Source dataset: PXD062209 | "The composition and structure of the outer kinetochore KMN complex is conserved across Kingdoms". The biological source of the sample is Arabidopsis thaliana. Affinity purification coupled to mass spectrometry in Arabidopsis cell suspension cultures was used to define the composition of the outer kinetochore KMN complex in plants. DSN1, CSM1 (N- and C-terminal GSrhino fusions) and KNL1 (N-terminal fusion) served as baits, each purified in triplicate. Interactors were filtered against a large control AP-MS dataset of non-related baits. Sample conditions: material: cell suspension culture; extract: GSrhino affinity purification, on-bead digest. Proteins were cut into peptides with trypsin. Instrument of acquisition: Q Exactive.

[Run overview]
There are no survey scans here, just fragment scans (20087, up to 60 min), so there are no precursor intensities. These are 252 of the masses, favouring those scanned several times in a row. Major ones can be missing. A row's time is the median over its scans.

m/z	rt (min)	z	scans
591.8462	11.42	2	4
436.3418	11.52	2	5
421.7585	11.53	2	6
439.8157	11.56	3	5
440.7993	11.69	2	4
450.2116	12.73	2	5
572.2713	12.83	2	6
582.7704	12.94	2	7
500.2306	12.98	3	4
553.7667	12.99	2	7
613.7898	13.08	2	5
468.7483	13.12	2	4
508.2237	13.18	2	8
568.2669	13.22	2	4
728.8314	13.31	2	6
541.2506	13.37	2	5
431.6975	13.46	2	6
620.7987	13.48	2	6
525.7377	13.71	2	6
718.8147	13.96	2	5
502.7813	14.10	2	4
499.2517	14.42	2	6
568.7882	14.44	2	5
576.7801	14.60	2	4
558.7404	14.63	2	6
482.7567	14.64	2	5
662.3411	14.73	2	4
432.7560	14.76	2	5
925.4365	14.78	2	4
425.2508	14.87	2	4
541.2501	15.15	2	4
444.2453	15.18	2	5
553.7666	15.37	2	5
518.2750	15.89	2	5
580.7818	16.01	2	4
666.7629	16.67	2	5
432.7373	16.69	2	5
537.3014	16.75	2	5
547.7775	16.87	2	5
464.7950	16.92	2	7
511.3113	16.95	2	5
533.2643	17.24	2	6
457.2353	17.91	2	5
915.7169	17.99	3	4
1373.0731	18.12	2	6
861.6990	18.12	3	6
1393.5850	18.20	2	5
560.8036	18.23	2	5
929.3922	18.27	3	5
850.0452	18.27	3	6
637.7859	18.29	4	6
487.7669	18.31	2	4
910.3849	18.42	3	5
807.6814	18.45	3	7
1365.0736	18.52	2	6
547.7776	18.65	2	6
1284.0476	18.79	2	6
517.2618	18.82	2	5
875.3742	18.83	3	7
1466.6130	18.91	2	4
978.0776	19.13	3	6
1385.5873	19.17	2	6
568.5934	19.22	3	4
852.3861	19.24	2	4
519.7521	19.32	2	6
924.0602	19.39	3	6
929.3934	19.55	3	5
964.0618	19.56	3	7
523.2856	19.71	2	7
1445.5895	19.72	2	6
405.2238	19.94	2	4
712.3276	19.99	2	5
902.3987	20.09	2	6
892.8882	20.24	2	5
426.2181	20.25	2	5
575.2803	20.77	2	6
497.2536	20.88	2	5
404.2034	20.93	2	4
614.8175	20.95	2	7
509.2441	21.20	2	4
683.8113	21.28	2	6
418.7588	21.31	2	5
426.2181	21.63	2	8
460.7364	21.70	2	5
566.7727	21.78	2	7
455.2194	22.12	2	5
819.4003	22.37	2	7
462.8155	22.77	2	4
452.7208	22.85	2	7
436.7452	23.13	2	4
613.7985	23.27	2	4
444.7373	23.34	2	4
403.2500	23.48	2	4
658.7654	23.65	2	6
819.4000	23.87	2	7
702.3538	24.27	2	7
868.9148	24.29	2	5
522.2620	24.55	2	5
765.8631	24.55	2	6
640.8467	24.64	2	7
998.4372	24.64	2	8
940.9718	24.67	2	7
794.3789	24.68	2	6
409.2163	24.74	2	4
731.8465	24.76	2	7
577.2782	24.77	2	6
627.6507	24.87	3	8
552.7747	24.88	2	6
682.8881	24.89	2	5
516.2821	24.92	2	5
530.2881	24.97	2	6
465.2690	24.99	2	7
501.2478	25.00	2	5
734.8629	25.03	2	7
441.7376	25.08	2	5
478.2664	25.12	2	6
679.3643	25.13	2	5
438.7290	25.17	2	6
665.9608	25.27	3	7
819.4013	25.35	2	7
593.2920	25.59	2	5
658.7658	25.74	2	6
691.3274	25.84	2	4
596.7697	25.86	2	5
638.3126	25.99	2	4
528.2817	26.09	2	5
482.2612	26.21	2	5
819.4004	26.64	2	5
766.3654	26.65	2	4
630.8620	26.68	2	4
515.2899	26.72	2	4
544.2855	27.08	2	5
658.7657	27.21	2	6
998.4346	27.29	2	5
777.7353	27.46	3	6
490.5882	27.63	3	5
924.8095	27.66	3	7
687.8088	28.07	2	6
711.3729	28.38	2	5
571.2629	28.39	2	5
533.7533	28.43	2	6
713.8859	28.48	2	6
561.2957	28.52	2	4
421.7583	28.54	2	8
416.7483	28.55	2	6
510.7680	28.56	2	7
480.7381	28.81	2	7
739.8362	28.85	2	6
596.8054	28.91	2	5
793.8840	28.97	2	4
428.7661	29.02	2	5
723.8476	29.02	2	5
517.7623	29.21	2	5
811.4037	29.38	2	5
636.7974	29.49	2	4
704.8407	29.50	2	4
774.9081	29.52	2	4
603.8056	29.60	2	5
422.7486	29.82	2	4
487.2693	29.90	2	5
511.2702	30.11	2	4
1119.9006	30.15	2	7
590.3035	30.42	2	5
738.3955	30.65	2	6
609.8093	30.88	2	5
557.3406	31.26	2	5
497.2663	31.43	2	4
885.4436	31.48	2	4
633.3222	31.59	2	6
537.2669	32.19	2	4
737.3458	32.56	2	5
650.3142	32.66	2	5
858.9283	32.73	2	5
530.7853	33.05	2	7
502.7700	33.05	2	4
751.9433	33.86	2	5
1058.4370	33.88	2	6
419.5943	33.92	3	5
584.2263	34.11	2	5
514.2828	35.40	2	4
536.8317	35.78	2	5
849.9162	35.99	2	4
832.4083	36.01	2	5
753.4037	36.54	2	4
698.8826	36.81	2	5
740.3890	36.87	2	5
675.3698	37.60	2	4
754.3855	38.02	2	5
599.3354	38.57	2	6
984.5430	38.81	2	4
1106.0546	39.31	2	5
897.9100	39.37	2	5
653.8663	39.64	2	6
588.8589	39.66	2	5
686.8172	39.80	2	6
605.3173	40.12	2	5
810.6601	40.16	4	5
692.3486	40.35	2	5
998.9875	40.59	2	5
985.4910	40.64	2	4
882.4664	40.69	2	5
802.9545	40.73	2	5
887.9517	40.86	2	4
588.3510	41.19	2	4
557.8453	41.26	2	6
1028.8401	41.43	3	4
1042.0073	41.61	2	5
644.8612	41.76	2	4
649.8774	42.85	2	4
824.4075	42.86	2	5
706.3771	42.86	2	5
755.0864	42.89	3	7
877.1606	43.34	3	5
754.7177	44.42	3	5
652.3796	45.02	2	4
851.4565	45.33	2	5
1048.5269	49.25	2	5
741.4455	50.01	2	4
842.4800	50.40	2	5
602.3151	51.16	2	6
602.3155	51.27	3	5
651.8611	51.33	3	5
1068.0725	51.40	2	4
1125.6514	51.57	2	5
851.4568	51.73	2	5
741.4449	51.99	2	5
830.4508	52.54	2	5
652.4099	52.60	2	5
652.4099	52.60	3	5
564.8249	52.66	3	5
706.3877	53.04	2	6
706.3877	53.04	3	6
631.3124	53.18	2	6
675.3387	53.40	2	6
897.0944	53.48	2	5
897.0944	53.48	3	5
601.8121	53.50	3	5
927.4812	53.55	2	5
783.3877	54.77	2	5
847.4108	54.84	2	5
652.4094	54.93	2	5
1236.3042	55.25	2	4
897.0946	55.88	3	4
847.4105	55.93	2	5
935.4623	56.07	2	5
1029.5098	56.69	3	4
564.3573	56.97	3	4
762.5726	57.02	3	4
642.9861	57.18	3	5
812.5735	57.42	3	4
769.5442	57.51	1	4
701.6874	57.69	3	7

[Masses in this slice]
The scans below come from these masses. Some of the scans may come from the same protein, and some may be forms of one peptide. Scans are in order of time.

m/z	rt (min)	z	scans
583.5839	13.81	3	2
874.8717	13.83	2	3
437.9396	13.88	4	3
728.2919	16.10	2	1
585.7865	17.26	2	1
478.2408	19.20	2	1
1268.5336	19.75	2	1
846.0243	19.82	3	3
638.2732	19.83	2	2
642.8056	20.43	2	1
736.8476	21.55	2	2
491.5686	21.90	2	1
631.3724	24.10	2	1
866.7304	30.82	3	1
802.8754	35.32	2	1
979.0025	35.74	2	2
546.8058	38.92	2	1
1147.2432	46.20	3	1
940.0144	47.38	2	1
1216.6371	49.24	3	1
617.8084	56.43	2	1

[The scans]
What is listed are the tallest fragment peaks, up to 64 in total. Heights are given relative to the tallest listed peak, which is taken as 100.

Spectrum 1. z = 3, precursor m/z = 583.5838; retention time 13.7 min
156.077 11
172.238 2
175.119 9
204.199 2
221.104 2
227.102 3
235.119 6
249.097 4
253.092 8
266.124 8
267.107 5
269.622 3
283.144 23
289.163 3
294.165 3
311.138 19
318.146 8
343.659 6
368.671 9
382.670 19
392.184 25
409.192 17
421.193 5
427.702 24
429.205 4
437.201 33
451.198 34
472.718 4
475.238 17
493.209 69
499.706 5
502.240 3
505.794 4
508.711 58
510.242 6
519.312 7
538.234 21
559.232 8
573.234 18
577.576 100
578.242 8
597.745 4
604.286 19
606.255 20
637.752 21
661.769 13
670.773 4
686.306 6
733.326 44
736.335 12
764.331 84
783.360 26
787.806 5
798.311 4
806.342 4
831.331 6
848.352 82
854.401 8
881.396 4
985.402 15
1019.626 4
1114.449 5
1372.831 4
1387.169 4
Peak labels: {"y1 +R": 175.12, "y2 +N": 289.16, "y3 +W": 475.24, "y4 +E": 604.29, "y5 +E": 733.33, "y6 +D": 848.35, "y7 +H": 985.40, "y7 2+": 493.21, "y8 +E": 1114.45, "y9 2+ +P": 606.26, "y10 2+ +E": 670.77, "y12 2+ +RD": 806.34, "b2 +HR": 294.17, "b3 +D": 409.19, "b4 +E": 538.23, "b4 2+": 269.62, "b5 2+ +P": 318.15, "b6 +E": 764.33, "b6 2+": 382.67, "b7 2+ +H": 451.20, "b8 2+ +D": 508.71, "b9 2+ +E": 573.23, "b10 2+ +E": 637.75, "b12 2+ +WN": 787.81, "y6-NH3": 831.33, "y9-NH3 2+": 597.75, "y10-H2O 2+": 661.77, "b8-H2O 2+": 499.71, "a4": 510.24, "a6": 736.34, "prec-H2O 3+": 577.58, "internal EP": 227.10, "internal EH-H2O": 249.10, "internal HD": 253.09, "internal EH": 267.11}
Top hit: HRDEPEHDEEWNR (0.99)

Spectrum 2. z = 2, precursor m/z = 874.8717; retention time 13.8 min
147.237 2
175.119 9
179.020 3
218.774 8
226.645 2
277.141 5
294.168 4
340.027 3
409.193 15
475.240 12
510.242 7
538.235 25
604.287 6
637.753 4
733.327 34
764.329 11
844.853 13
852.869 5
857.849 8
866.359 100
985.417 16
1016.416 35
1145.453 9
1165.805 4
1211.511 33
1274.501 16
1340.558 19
Same neutral mass as scan 1, at another charge and at about the same time. Shared peaks include that scan's b4, b6, b10 2+, y1, y3, y4, y5 and y7.
Peak labels: {"y1 +R": 175.12, "y3 +WN": 475.24, "y4 +E": 604.29, "y5 +E": 733.33, "y7 +HD": 985.42, "y9 +PE": 1211.51, "y10 +E": 1340.56, "b2 +HR": 294.17, "b3 +D": 409.19, "b4 +E": 538.24, "b6 +PE": 764.33, "b8 +HD": 1016.42, "b9 +E": 1145.45, "b10 +E": 1274.50, "b10 2+": 637.75, "b2-NH3": 277.14, "a4": 510.24, "prec-NH3 2+": 866.36}
Top hit: HRDEPEHDEEWNR (0.99)

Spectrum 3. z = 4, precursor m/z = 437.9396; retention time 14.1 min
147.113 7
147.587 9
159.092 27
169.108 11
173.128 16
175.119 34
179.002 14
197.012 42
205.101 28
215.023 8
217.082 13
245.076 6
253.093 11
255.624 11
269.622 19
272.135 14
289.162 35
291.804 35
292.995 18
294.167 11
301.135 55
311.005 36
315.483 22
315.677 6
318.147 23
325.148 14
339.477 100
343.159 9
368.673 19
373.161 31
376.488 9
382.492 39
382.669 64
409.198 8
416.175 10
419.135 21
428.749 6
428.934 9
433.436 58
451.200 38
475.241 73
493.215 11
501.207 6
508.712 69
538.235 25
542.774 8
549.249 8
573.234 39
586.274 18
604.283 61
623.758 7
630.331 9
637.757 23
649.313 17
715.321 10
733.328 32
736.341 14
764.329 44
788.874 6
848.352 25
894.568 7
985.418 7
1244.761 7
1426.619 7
Same neutral mass as scan 1, in a different charge state and at about the same time. The peaks in common include that scan's b10 2+, y1, y2, y3, y4, y5, y6 and y7.
Peak labels: {"y1 +R": 175.12, "y2 +N": 289.16, "y3 +W": 475.24, "y4 +E": 604.28, "y5 +E": 733.33, "y6 +D": 848.35, "y7 +H": 985.42, "b2 +HR": 294.17, "b2 2+": 147.59, "b3 +D": 409.20, "b3 2+": 205.10, "b4 +E": 538.24, "b4 2+": 269.62, "b5 2+ +P": 318.15, "b6 +E": 764.33, "b6 2+": 382.67, "b7 2+ +H": 451.20, "b7 3+": 301.14, "b8 2+ +D": 508.71, "b8 3+": 339.48, "b9 2+ +E": 573.23, "b9 3+": 382.49, "b10 2+ +E": 637.76, "y2-NH3": 272.14, "y4-H2O": 586.27, "y5-H2O": 715.32, "a6": 736.34, "prec-H2O 4+": 433.44, "internal DE-CO": 217.08, "internal DE": 245.08, "internal HD": 253.09, "immonium W": 159.09}
Top hit: HRDEPEHDEEWNR (0.99)

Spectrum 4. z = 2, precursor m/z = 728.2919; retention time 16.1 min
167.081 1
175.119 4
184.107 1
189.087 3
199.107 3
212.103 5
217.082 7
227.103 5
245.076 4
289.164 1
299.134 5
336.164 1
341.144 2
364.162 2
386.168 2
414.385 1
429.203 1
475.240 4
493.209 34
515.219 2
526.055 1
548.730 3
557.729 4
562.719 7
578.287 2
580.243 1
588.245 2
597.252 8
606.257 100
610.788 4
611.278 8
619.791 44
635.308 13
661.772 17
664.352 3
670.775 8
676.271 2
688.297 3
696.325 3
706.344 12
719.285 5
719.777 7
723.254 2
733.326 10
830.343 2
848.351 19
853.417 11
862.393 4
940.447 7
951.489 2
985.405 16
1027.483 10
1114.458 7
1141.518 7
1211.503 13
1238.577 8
Against scan 2, the neutral mass is about 293.16 Da lighter. Recurring here: that scan's y1, y3, y5, y7 and y9. Shifted by that mass: scan 2's b4 to 245.08 (b2 here), b8 to 723.25 (b6 here).
Peak labels: {"y1 +R": 175.12, "y2 +N": 289.16, "y3 +W": 475.24, "y5 +EE": 733.33, "y6 +D": 848.35, "y7 +H": 985.41, "y7 2+": 493.21, "y8 +E": 1114.46, "y8 2+": 557.73, "y9 +P": 1211.50, "y9 2+": 606.26, "y10 2+ +E": 670.78, "b2 +DE": 245.08, "b6": 723.25, "y6-H2O": 830.34, "y8-H2O 2+": 548.73, "y9-H2O 2+": 597.25, "y10-H2O 2+": 661.77, "a2": 217.08, "prec-H2O 2+": 719.29, "prec-NH3 2+": 719.78, "internal EP-CO": 199.11, "internal EP": 227.10, "internal PEH": 364.16}
Top hit: DEPEHDEEWNR (0.99)

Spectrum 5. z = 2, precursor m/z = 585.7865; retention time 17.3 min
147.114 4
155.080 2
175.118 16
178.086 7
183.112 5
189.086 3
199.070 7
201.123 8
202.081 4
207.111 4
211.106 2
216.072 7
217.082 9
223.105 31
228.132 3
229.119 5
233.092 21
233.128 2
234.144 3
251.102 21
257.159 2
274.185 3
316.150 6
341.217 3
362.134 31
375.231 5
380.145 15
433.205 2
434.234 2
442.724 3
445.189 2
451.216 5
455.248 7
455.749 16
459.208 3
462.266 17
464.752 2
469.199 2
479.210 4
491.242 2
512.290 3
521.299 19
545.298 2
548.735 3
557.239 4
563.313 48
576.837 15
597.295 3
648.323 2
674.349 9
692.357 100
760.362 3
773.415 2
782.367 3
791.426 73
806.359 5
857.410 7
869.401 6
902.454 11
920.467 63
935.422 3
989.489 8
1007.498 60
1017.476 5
Peak labels: {"y1 +R": 175.12, "y2 +V": 274.19, "y3 +T": 375.23, "y4 +S": 462.27, "y5 +T": 563.31, "y6 +E": 692.36, "y7 +V": 791.43, "y8 +E": 920.47, "y9 +S": 1007.50, "b2 +YS": 251.10, "b3 +E": 380.15, "b4 +V": 479.21, "y2-NH3": 257.16, "y5-H2O": 545.30, "y6-H2O": 674.35, "y7-H2O": 773.42, "y8-H2O": 902.45, "y9-H2O": 989.49, "b2-H2O": 233.09, "b3-H2O": 362.13, "a2": 223.11, "a4": 451.22, "internal TV-H2O": 183.11, "internal TS": 189.09, "internal SE-H2O": 199.07, "internal TV": 201.12, "internal EV-H2O": 211.11, "internal SE": 217.08, "internal EV": 229.12, "internal SEV": 316.15, "internal SEVE": 445.19, "internal EVET": 459.21}
Top hit: YSEVETSTVR (0.99)

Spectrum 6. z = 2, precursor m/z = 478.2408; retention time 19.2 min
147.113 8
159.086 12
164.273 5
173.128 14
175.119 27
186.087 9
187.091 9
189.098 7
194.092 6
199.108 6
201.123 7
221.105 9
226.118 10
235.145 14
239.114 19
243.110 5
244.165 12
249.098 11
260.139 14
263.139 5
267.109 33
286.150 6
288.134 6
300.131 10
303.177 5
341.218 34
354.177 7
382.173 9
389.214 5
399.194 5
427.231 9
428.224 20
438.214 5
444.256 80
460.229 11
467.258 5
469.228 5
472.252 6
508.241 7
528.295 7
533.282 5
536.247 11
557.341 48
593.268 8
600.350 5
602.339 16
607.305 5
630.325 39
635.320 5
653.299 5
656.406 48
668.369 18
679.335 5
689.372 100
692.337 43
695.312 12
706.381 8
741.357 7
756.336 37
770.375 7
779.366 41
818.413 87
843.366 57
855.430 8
Peak labels: {"y1 +R": 175.12, "y2 +Q": 303.18, "y4 +WL": 602.34, "y5 +S": 689.37, "y6 +E": 818.41, "b2 +HE": 267.11, "b5 +SWL": 653.30, "y2-NH3": 286.15, "b2-H2O": 249.10, "a2": 239.11}
Top hit: HESWLQR (0.99)
Probable co-eluting peptide: GGGQVIPTAR (2+), giving b4 300.13, y4 444.26, y5 557.34, y6 656.41

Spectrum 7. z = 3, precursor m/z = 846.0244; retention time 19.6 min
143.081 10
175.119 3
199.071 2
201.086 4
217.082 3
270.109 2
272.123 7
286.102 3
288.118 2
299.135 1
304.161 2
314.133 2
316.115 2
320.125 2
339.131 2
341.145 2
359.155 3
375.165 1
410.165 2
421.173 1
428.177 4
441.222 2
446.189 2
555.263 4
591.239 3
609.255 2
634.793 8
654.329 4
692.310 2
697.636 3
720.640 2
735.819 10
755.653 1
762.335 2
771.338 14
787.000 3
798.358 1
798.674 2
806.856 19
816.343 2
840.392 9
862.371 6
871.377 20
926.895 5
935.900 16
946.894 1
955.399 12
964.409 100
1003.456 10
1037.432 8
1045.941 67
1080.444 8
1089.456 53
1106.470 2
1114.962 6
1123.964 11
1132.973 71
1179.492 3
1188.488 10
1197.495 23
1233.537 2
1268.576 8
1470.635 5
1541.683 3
Peak labels: {"y1 +R": 175.12, "y2 +E": 304.16, "y3 +H": 441.22, "y4 +N": 555.26, "y5 +V": 654.33, "y7 +GE": 840.39, "y8 +Y": 1003.46, "y10 +HQ": 1268.58, "y10 2+": 634.79, "y11 2+ +D": 692.31, "y12 +S": 1470.64, "y12 2+": 735.82, "y13 +A": 1541.68, "y13 2+": 771.34, "y14 2+ +A": 806.86, "y15 2+ +E": 871.38, "y16 2+ +E": 935.90, "y17 2+ +G": 964.41, "y18 2+ +Y": 1045.94, "y19 2+ +S": 1089.46, "y20 2+ +S": 1132.97, "y20 3+": 755.65, "y21 2+ +E": 1197.50, "b2 +AA": 143.08, "b3 +E": 272.12, "b4 +S": 359.16, "b5 +S": 446.19, "b6 +Y": 609.26, "y13-H2O 2+": 762.34, "y15-H2O 2+": 862.37, "y16-H2O 2+": 926.90, "y17-H2O 2+": 955.40, "y18-NH3 2+": 1037.43, "y19-H2O 2+": 1080.44, "y20-H2O 2+": 1123.96, "y21-H2O 2+": 1188.49, "b4-H2O": 341.15, "b5-H2O": 428.18, "b6-H2O": 591.24, "internal ES-H2O": 199.07, "internal AE": 201.09, "internal ES": 217.08, "internal AES-H2O": 270.11, "internal AES": 288.12, "internal GEE": 316.12}
Top hit: AAESSYGEEAASDHQYGEVNHER (0.99)

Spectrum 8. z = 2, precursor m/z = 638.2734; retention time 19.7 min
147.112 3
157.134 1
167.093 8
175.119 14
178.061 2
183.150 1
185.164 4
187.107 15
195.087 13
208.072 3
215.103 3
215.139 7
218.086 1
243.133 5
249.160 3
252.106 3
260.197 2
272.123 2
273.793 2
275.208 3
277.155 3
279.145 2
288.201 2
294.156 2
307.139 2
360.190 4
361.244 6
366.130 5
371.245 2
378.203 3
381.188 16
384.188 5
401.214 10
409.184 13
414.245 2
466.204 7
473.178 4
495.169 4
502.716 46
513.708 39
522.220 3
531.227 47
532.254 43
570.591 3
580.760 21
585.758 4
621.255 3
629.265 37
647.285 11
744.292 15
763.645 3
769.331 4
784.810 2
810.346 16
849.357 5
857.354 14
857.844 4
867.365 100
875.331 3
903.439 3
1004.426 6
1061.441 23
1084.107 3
Peak labels: {"y1 +R": 175.12, "y3 +PE": 401.21, "y4 +M": 532.25, "y5 +D": 647.29, "y6 +Y": 810.35, "y7 +G": 867.37, "y8 +H": 1004.43, "y8 2+": 502.72, "y9 +G": 1061.44, "y9 2+": 531.23, "y10 2+ +V": 580.76, "b2 +DV": 215.10, "b3 +G": 272.12, "b4 +H": 409.18, "b5 +G": 466.20, "b6 +Y": 629.27, "b7 +D": 744.29, "b8 +M": 875.33, "y3-NH3": 384.19, "y7-H2O": 849.36, "y9-H2O 2+": 522.22, "a2": 187.11, "a4": 381.19, "internal GH-CO": 167.09, "internal GH": 195.09, "internal GHG": 252.11, "internal VGH": 294.16, "internal HGYD": 473.18}
Top hit: DVGHGYDMPER (0.99)

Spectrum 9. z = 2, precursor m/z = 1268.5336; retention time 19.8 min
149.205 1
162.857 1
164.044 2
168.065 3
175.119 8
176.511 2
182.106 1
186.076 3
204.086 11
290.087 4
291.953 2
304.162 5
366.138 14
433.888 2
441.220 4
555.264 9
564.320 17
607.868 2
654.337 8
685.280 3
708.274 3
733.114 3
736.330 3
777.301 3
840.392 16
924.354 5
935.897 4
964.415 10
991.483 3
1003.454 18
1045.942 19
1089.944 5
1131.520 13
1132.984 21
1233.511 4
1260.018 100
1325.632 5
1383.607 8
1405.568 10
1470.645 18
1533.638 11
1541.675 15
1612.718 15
Same neutral mass as scan 7, at another charge and at about the same time. The peaks in common include that scan's y7, y8, y12, y13, y16 2+, y17 2+, y18 2+ and y20 2+.
Peak labels: {"y1 +R": 175.12, "y2 +E": 304.16, "y3 +H": 441.22, "y4 +N": 555.26, "y5 +V": 654.34, "y7 +GE": 840.39, "y8 +Y": 1003.45, "y9 +Q": 1131.52, "y11 +DH": 1383.61, "y12 +S": 1470.65, "y13 +A": 1541.68, "y14 +A": 1612.72, "y16 2+ +EE": 935.90, "y17 2+ +G": 964.42, "y18 2+ +Y": 1045.94, "y20 2+ +SS": 1132.98, "b9": 924.35, "b14": 1405.57, "b15 +Q": 1533.64, "b8-H2O": 777.30, "prec-NH3 2+": 1260.02}
Top hit: AAESSYGEEAASDHQYGEVNHER (0.99)

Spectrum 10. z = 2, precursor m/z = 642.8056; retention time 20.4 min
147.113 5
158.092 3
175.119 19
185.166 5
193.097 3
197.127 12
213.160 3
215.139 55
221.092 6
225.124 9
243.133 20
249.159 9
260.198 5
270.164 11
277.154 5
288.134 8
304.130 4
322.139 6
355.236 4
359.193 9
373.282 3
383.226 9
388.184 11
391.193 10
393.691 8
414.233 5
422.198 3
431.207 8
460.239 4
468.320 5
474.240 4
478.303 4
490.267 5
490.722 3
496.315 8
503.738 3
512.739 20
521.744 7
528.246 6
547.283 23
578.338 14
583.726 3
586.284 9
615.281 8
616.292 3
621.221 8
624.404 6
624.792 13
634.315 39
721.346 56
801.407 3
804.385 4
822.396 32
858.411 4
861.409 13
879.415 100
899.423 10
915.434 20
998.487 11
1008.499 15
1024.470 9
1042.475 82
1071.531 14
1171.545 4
Peak labels: {"y1 +R": 175.12, "y3 +TD": 391.19, "y5 +GV": 547.28, "y6 +S": 634.32, "y7 +S": 721.35, "y8 +T": 822.40, "y9 +G": 879.42, "y10 +Y": 1042.48, "y10 2+": 521.74, "b2 +EL": 243.13, "y1-NH3": 158.09, "y8-H2O": 804.39, "y9-H2O": 861.41, "y9-H2O 2+": 431.21, "y10-H2O": 1024.47, "y10-H2O 2+": 512.74, "b2-H2O": 225.12, "b3-H2O": 388.18, "a2": 215.14, "internal YG-CO": 193.10, "internal YG": 221.09, "internal LY-CO": 249.16, "internal LY": 277.15, "internal YGT-H2O": 304.13, "internal YGT": 322.14}
Top hit: ELYGTSSGVTDR (0.99)

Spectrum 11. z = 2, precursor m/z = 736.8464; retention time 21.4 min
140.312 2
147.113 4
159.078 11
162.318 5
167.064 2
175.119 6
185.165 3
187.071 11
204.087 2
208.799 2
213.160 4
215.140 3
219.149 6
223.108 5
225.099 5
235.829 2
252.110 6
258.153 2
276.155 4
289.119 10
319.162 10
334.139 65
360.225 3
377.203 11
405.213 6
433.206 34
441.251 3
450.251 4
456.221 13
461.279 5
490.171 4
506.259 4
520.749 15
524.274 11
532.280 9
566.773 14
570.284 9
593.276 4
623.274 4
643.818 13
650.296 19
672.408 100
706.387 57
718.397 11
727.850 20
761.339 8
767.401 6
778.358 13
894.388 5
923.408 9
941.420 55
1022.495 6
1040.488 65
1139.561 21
Peak labels: {"y1 +K": 147.11, "y3 +GD": 319.16, "y4 +H": 456.22, "y5 +H": 593.28, "y6 +G": 650.30, "y7 +Q": 778.36, "y8 +Y": 941.42, "y9 +V": 1040.49, "y9 2+": 520.75, "y10 +V": 1139.56, "y10 2+": 570.28, "y11 2+ +F": 643.82, "b2 +DA": 187.07, "b3 +F": 334.14, "b4 +V": 433.21, "b5 +V": 532.28, "y7-NH3": 761.34, "y8-H2O": 923.41, "a2": 159.08, "a4": 405.21, "prec-H2O 2+": 727.85}
Top hit: DAFVVYQGHHGDK (0.99)

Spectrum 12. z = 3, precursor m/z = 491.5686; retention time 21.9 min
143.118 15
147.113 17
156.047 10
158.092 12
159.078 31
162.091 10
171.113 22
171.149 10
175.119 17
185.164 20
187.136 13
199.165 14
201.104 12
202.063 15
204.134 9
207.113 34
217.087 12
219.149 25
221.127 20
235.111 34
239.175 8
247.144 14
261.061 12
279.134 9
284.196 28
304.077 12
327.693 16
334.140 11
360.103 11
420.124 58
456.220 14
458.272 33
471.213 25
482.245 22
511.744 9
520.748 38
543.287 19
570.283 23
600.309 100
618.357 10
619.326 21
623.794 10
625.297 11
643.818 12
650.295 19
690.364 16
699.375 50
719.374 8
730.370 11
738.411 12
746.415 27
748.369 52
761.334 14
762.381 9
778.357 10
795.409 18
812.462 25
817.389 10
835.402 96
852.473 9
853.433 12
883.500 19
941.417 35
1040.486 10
The same neutral mass as scan 11, at another charge and at about the same time. The peaks in common include scan 11's y4, y6, y7, y8, y9, y9 2+, y10 2+ and y11 2+.
Peak labels: {"y1 +K": 147.11, "y4 +HGD": 456.22, "y6 +GH": 650.30, "y7 +Q": 778.36, "y8 +Y": 941.42, "y8 2+": 471.21, "y9 +V": 1040.49, "y9 2+": 520.75, "y10 2+ +V": 570.28, "y11 2+ +F": 643.82, "b3 +DAF": 334.14, "y7-NH3": 761.33, "y9-H2O 2+": 511.74, "a2": 159.08}
Top hit: DAFVVYQGHHGDK (0.99)

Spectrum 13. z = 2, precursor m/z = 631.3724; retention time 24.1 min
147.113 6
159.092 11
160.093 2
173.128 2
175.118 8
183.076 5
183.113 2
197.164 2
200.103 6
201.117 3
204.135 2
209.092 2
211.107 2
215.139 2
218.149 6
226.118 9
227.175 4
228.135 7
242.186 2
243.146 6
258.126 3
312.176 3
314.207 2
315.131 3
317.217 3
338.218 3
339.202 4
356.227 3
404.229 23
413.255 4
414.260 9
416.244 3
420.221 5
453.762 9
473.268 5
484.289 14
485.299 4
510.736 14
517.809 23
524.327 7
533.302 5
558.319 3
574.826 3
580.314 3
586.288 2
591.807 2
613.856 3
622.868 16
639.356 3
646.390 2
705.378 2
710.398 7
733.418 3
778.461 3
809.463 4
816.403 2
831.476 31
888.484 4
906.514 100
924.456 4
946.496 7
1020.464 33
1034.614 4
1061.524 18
Peak labels: {"y1 +R": 175.12, "y2 +H": 312.18, "y4 +VL": 524.33, "y5 +D": 639.36, "y6 +A": 710.40, "y7 +V": 809.46, "y8 +P": 906.51, "y8 2+": 453.76, "y9 +K": 1034.61, "y9 2+": 517.81, "y10 2+ +N": 574.83, "b2 +LN": 228.14, "b3 +K": 356.23, "b2-NH3": 211.11, "b3-H2O": 338.22, "b3-NH3": 339.20, "prec-NH3 2+": 622.87, "internal NK": 243.15}
Top hit: LNKPVADVLHR (0.99)

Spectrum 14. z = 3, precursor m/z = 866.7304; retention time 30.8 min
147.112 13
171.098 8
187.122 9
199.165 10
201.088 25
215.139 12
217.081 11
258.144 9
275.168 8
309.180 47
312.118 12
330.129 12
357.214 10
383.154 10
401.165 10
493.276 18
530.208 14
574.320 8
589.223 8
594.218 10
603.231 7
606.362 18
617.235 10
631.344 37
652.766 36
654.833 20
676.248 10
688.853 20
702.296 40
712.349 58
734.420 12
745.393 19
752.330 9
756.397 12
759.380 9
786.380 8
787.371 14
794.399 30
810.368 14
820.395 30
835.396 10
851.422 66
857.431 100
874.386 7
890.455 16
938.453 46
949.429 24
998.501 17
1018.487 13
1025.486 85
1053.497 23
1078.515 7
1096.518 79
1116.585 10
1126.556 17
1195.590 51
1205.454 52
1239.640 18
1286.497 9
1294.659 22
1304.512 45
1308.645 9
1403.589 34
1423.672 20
Peak labels: {"y1 +K": 147.11, "y5": 574.32, "y6 +G": 631.34, "y7 +Y": 794.40, "y8 +G": 851.42, "y9 +S": 938.45, "y10 +S": 1025.49, "y11 +A": 1096.52, "y12 +V": 1195.59, "y13 +V": 1294.66, "b2 +EA": 201.09, "b3 +E": 330.13, "b4 +A": 401.17, "b5 +E": 530.21, "b6 +S": 617.24, "b14": 1205.45, "b15 +V": 1304.51, "b16 +V": 1403.59, "y3-H2O": 357.21, "y11-H2O": 1078.52, "y14-NH3 2+": 688.85, "b3-H2O": 312.12, "b4-H2O": 383.15, "b15-H2O": 1286.50, "internal ES": 217.08, "internal VAS": 258.14}
Top hit: EAEAESGGGGSGTDVVVASSGYGAQEVK (0.99)

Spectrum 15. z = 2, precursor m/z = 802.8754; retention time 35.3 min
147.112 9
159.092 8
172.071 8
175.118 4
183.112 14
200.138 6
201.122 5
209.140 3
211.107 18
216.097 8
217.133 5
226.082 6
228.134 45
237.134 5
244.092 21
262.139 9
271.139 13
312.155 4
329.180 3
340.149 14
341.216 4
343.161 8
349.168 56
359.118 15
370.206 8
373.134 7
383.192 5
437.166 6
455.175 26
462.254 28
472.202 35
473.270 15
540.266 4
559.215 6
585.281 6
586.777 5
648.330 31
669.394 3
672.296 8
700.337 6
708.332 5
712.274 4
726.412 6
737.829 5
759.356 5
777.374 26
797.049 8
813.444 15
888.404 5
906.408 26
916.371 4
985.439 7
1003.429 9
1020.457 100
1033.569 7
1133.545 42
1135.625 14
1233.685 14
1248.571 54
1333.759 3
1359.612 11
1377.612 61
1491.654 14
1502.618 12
Peak labels: {"y1 +K": 147.11, "y2 +D": 262.14, "y3 +S": 349.17, "y4 +I": 462.25, "y5 +W": 648.33, "y6 +E": 777.37, "y7 +E": 906.41, "y8 +N": 1020.46, "y9 +I": 1133.55, "y10 +D": 1248.57, "y11 +E": 1377.61, "y12 +N": 1491.65, "b2 +LN": 228.13, "b4 +ED": 472.20, "b5 +I": 585.28, "y7-H2O": 888.40, "y8-NH3": 1003.43, "y11-H2O": 1359.61, "b2-NH3": 211.11, "b3-NH3": 340.15, "b4-NH3": 455.18, "a2": 200.14, "a3": 329.18, "internal IS-H2O": 183.11, "internal IS": 201.12, "internal NE-CO": 216.10, "internal NE-H2O": 226.08, "internal NE": 244.09, "internal DIN": 343.16, "internal NED": 359.12, "internal NEE": 373.13, "internal NEEW": 559.22, "immonium W": 159.09}
Top hit: LNEDINEEWISDK (0.99)

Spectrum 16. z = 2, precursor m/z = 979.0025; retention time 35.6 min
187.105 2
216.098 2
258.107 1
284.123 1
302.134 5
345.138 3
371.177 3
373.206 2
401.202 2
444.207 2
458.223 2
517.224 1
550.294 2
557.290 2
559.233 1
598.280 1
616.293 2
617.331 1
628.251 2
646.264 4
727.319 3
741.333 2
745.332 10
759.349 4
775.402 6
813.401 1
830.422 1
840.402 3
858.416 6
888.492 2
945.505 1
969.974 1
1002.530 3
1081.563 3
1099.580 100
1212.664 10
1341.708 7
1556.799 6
Peak labels: {"y7": 617.33, "y9 +GT": 775.40, "y10 +I": 888.49, "y11 +G": 945.51, "y12 +G": 1002.53, "y13 +P": 1099.58, "y13 2+": 550.29, "y14 +I": 1212.66, "y15 +E": 1341.71, "y17 +SQ": 1556.80, "b2 +VS": 187.11, "b3 +D": 302.13, "b4 +V": 401.20, "b6 +SQ": 616.29, "b7 +E": 745.33, "b8 +I": 858.42, "y13-H2O": 1081.56, "b3-H2O": 284.12, "b6-H2O": 598.28, "b7-H2O": 727.32, "b8-H2O": 840.40, "a4": 373.21, "a8": 830.42, "internal SQ": 216.10, "internal QE": 258.11, "internal SQE": 345.14, "internal VSQE": 444.21, "internal SQEI": 458.22}
Top hit: VSDVSQEIPGGIGTGTGGGLR (0.99)

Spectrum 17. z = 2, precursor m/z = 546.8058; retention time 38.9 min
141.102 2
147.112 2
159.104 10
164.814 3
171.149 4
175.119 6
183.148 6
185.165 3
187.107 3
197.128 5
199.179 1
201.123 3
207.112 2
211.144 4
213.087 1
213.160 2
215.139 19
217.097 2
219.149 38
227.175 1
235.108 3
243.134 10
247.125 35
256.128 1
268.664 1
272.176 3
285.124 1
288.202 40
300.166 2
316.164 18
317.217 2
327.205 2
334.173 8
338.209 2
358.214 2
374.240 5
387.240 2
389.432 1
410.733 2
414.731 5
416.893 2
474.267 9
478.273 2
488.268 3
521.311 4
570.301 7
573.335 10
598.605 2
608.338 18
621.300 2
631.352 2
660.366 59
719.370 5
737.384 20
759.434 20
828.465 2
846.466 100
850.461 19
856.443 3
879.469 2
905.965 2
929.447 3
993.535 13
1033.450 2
Peak labels: {"y1 +R": 175.12, "y2 +L": 288.20, "y4 +AD": 474.27, "y5 +V": 573.34, "y6 +S": 660.37, "y7 +V": 759.43, "y8 +S": 846.47, "y9 +F": 993.54, "b3 +VFS": 334.17, "y8-H2O 2+": 414.73, "y9-H2O 2+": 488.27, "b3-H2O": 316.16, "a2": 219.15, "internal SV": 187.11, "internal FS-CO": 207.11, "internal FS-H2O": 217.10, "internal FS": 235.11}
Top hit: VFSVSVADLR (0.99)

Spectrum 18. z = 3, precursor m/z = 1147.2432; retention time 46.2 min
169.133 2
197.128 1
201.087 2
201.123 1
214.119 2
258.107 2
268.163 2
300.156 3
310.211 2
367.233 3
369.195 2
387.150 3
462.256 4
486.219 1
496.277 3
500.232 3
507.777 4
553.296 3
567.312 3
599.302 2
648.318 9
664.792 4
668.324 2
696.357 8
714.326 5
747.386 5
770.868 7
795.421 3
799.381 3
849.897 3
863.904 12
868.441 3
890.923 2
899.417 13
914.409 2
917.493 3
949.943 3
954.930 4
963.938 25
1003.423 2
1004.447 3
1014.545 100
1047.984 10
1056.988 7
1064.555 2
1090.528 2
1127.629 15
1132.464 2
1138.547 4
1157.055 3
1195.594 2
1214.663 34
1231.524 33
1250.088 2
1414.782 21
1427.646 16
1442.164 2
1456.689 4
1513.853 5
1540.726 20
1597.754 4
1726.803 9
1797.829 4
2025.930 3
Peak labels: {"y4": 462.26, "y6 +GE": 648.32, "y7 +V": 747.39, "y9 +GL": 917.49, "y10 +P": 1014.55, "y10 2+": 507.78, "y11 +I": 1127.63, "y12 +S": 1214.66, "y14 +SI": 1414.78, "y15 +V": 1513.85, "b2 +VN": 214.12, "b8": 1003.42, "b10 +VE": 1231.52, "b11 2+ +P": 664.79, "b12 +V": 1427.65, "b12 2+": 714.33, "b13 +L": 1540.73, "b13 2+": 770.87, "b14 +G": 1597.75, "b14 2+": 799.38, "b15 +E": 1726.80, "b15 2+": 863.90, "b16 +A": 1797.83, "b16 2+": 899.42, "b17 2+ +E": 963.94, "b18 +V": 2025.93, "b19 2+ +S": 1056.99, "b21 2+ +IS": 1157.06, "b17-H2O 2+": 954.93, "b19-H2O 2+": 1047.98, "internal PV-CO": 169.13, "internal PV": 197.13, "internal EA": 201.09, "internal SI": 201.12, "internal GEA": 258.11, "internal IPG": 268.16, "internal LGE": 300.16, "internal PVL": 310.21, "internal PVLG": 367.23, "internal GEAE": 387.15, "internal PVLGE": 496.28, "internal PGLVGE": 553.30, "internal PVLGEA": 567.31}
Top hit: VNMEEEDRVEPVLGEAEVSISIPGLVGESVEK (0.99)

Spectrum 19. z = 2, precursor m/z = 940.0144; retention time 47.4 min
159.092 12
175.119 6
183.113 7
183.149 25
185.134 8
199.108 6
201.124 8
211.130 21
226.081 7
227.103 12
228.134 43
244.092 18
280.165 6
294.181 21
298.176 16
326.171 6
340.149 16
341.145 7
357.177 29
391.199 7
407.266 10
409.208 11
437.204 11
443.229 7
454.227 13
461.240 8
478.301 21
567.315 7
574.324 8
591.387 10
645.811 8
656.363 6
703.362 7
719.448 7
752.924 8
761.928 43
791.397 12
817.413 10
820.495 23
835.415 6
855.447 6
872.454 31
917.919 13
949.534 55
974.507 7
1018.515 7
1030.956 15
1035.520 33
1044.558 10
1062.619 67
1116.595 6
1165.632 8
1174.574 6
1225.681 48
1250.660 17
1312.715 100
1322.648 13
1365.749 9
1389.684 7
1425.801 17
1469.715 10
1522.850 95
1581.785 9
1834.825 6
Peak labels: {"y2 +FK": 294.18, "y3 +L": 407.27, "y4 +A": 478.30, "y5 +I": 591.39, "y6 +Q": 719.45, "y7 +T": 820.50, "y8 +E": 949.53, "y9 +I": 1062.62, "y10 +Y": 1225.68, "y11 +S": 1312.72, "y12 +I": 1425.80, "y13 +P": 1522.85, "y13 2+": 761.93, "b2 +IN": 228.13, "b3 +E": 357.18, "b4 +P": 454.23, "b5 +I": 567.32, "b7 +SY": 817.41, "y13-H2O 2+": 752.92, "b3-NH3": 340.15, "b4-NH3": 437.20, "internal IS-H2O": 183.11, "internal EP-CO": 199.11, "internal IS": 201.12, "internal NE-H2O": 226.08, "internal EP": 227.10, "internal NE": 244.09, "internal PIS-H2O": 280.17, "internal PIS": 298.18, "internal NEP": 341.15, "internal PISY": 461.24, "internal PISYI": 574.32, "internal PISYIE": 703.36}
Top hit: INEPISYIETQIALFK (0.99)

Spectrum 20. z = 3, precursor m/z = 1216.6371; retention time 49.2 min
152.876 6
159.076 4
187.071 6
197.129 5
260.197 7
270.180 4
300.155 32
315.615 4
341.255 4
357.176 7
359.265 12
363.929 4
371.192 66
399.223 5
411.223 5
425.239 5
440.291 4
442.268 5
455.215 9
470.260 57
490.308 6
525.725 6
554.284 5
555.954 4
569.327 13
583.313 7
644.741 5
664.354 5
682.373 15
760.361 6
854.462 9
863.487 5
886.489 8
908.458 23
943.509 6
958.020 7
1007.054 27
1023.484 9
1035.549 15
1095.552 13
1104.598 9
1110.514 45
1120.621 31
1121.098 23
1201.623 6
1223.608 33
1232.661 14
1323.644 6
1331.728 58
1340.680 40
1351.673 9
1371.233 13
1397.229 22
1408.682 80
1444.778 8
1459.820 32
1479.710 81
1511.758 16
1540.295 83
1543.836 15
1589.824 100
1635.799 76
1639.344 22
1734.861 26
Peak labels: {"y2 +LK": 260.20, "y3 +V": 359.27, "y4 +M": 490.31, "y8": 908.46, "y9 +D": 1023.48, "y10 +S": 1110.51, "y11 +L": 1223.61, "y12 +Q": 1351.67, "y13 +G": 1408.68, "y14 +A": 1479.71, "y16 +GV": 1635.80, "y17 +V": 1734.86, "y28 2+": 1511.76, "y29 2+ +G": 1540.30, "y30 2+ +V": 1589.82, "y31 2+ +V": 1639.34, "b2 +DA": 187.07, "b3 +L": 300.16, "b4 +A": 371.19, "b5 +V": 470.26, "b6 +V": 569.33, "b9 +GDI": 854.46, "b11 +IH": 1104.60, "b12 +Q": 1232.66, "b13 +V": 1331.73, "b14 +K": 1459.82, "b19 2+": 1007.05, "b20 2+ +G": 1035.55, "b22 2+ +VA": 1120.62, "y3-H2O": 341.26, "b28-H2O 2+": 1397.23, "a2": 159.08, "a5": 442.27, "internal AVV": 270.18, "internal GDII": 399.22, "internal PDEI": 455.22, "internal PDEIV": 554.28}
Top hit: DALAVVGDIIHQVKPDEIVGVAGQLSDAESMMVLK (0.99)

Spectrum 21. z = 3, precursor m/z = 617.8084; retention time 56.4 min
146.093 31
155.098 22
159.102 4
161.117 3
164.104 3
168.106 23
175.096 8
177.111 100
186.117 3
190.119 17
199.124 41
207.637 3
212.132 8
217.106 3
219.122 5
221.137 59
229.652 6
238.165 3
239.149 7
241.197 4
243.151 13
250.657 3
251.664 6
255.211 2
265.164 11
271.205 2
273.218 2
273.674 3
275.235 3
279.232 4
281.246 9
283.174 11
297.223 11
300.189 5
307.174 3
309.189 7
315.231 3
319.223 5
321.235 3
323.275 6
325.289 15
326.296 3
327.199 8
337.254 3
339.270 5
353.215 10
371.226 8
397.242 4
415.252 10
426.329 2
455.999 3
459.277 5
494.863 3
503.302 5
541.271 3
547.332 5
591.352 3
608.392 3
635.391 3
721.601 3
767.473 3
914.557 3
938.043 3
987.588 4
Peak labels: nothing assigned
Top hit: no confident match

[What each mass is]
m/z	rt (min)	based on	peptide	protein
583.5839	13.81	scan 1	HRDEPEHDEEWNR	RRM domain-containing protein (A0A5S9YFG5)
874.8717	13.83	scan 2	HRDEPEHDEEWNR	RRM domain-containing protein (A0A5S9YFG5)
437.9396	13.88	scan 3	HRDEPEHDEEWNR	RRM domain-containing protein (A0A5S9YFG5)
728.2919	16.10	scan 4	DEPEHDEEWNR	RRM domain-containing protein (A0A5S9YFG5)
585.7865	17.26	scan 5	YSEVETSTVR	ETL1
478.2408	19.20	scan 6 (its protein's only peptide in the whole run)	HESWLQR	MI domain-containing protein (A0A178USV4) (rests on one peptide)
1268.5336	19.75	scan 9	AAESSYGEEAASDHQYGEVNHER	RRM domain-containing protein (A0A5S9YFG5)
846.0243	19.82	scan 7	AAESSYGEEAASDHQYGEVNHER	RRM domain-containing protein (A0A5S9YFG5)
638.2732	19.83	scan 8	DVGHGYDMPER	RRM domain-containing protein (A0A5S9YFG5)
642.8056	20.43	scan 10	ELYGTSSGVTDR	ETL1
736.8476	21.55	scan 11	DAFVVYQGHHGDK	EMB1467
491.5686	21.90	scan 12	DAFVVYQGHHGDK	EMB1467
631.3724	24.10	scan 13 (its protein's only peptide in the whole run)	LNKPVADVLHR	RPL7A (rests on one peptide)
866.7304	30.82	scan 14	EAEAESGGGGSGTDVVVASSGYGAQEVK	RRM domain-containing protein (A0A5S9YFG5)
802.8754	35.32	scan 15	LNEDINEEWISDK	EMB1467
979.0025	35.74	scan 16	VSDVSQEIPGGIGTGTGGGLR	RRM domain-containing protein (A0A5S9YFG5)
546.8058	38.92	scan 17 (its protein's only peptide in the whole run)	VFSVSVADLR	SAM domain-containing protein (A0A178UPK1) (rests on one peptide)
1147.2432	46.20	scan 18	VNMEEEDRVEPVLGEAEVSISIPGLVGESVEK	RRM domain-containing protein (A0A5S9YFG5)
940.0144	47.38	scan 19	INEPISYIETQIALFK	RPN9B
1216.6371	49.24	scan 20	DALAVVGDIIHQVKPDEIVGVAGQLSDAESMMVLK	EMB1467
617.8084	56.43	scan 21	unlabelled	-

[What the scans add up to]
- Scans 1, 2, 3, 4, 7, 8, 9, 14, 16 and 18: 7 peptides of RRM domain-containing protein (C24_LOCUS25672, A0A5S9YFG5). These scans cover residues 69-149, 530-552, 595-605 and 660-672 of its 708 residues.
- Scans 5 and 10: 2 peptides of Protein CHROMATIN REMODELING 19 (ETL1, Q9ZUL5). These scans cover residues 170-191 of its 763 residues.
- Scans 11, 12, 15 and 20: 3 peptides of NADH dehydrogenase [ubiquinone] iron-sulfur protein 1, mitochondrial (EMB1467, Q9FGI6). These scans cover residues 319-331, 363-397 and 597-609 of its 748 residues.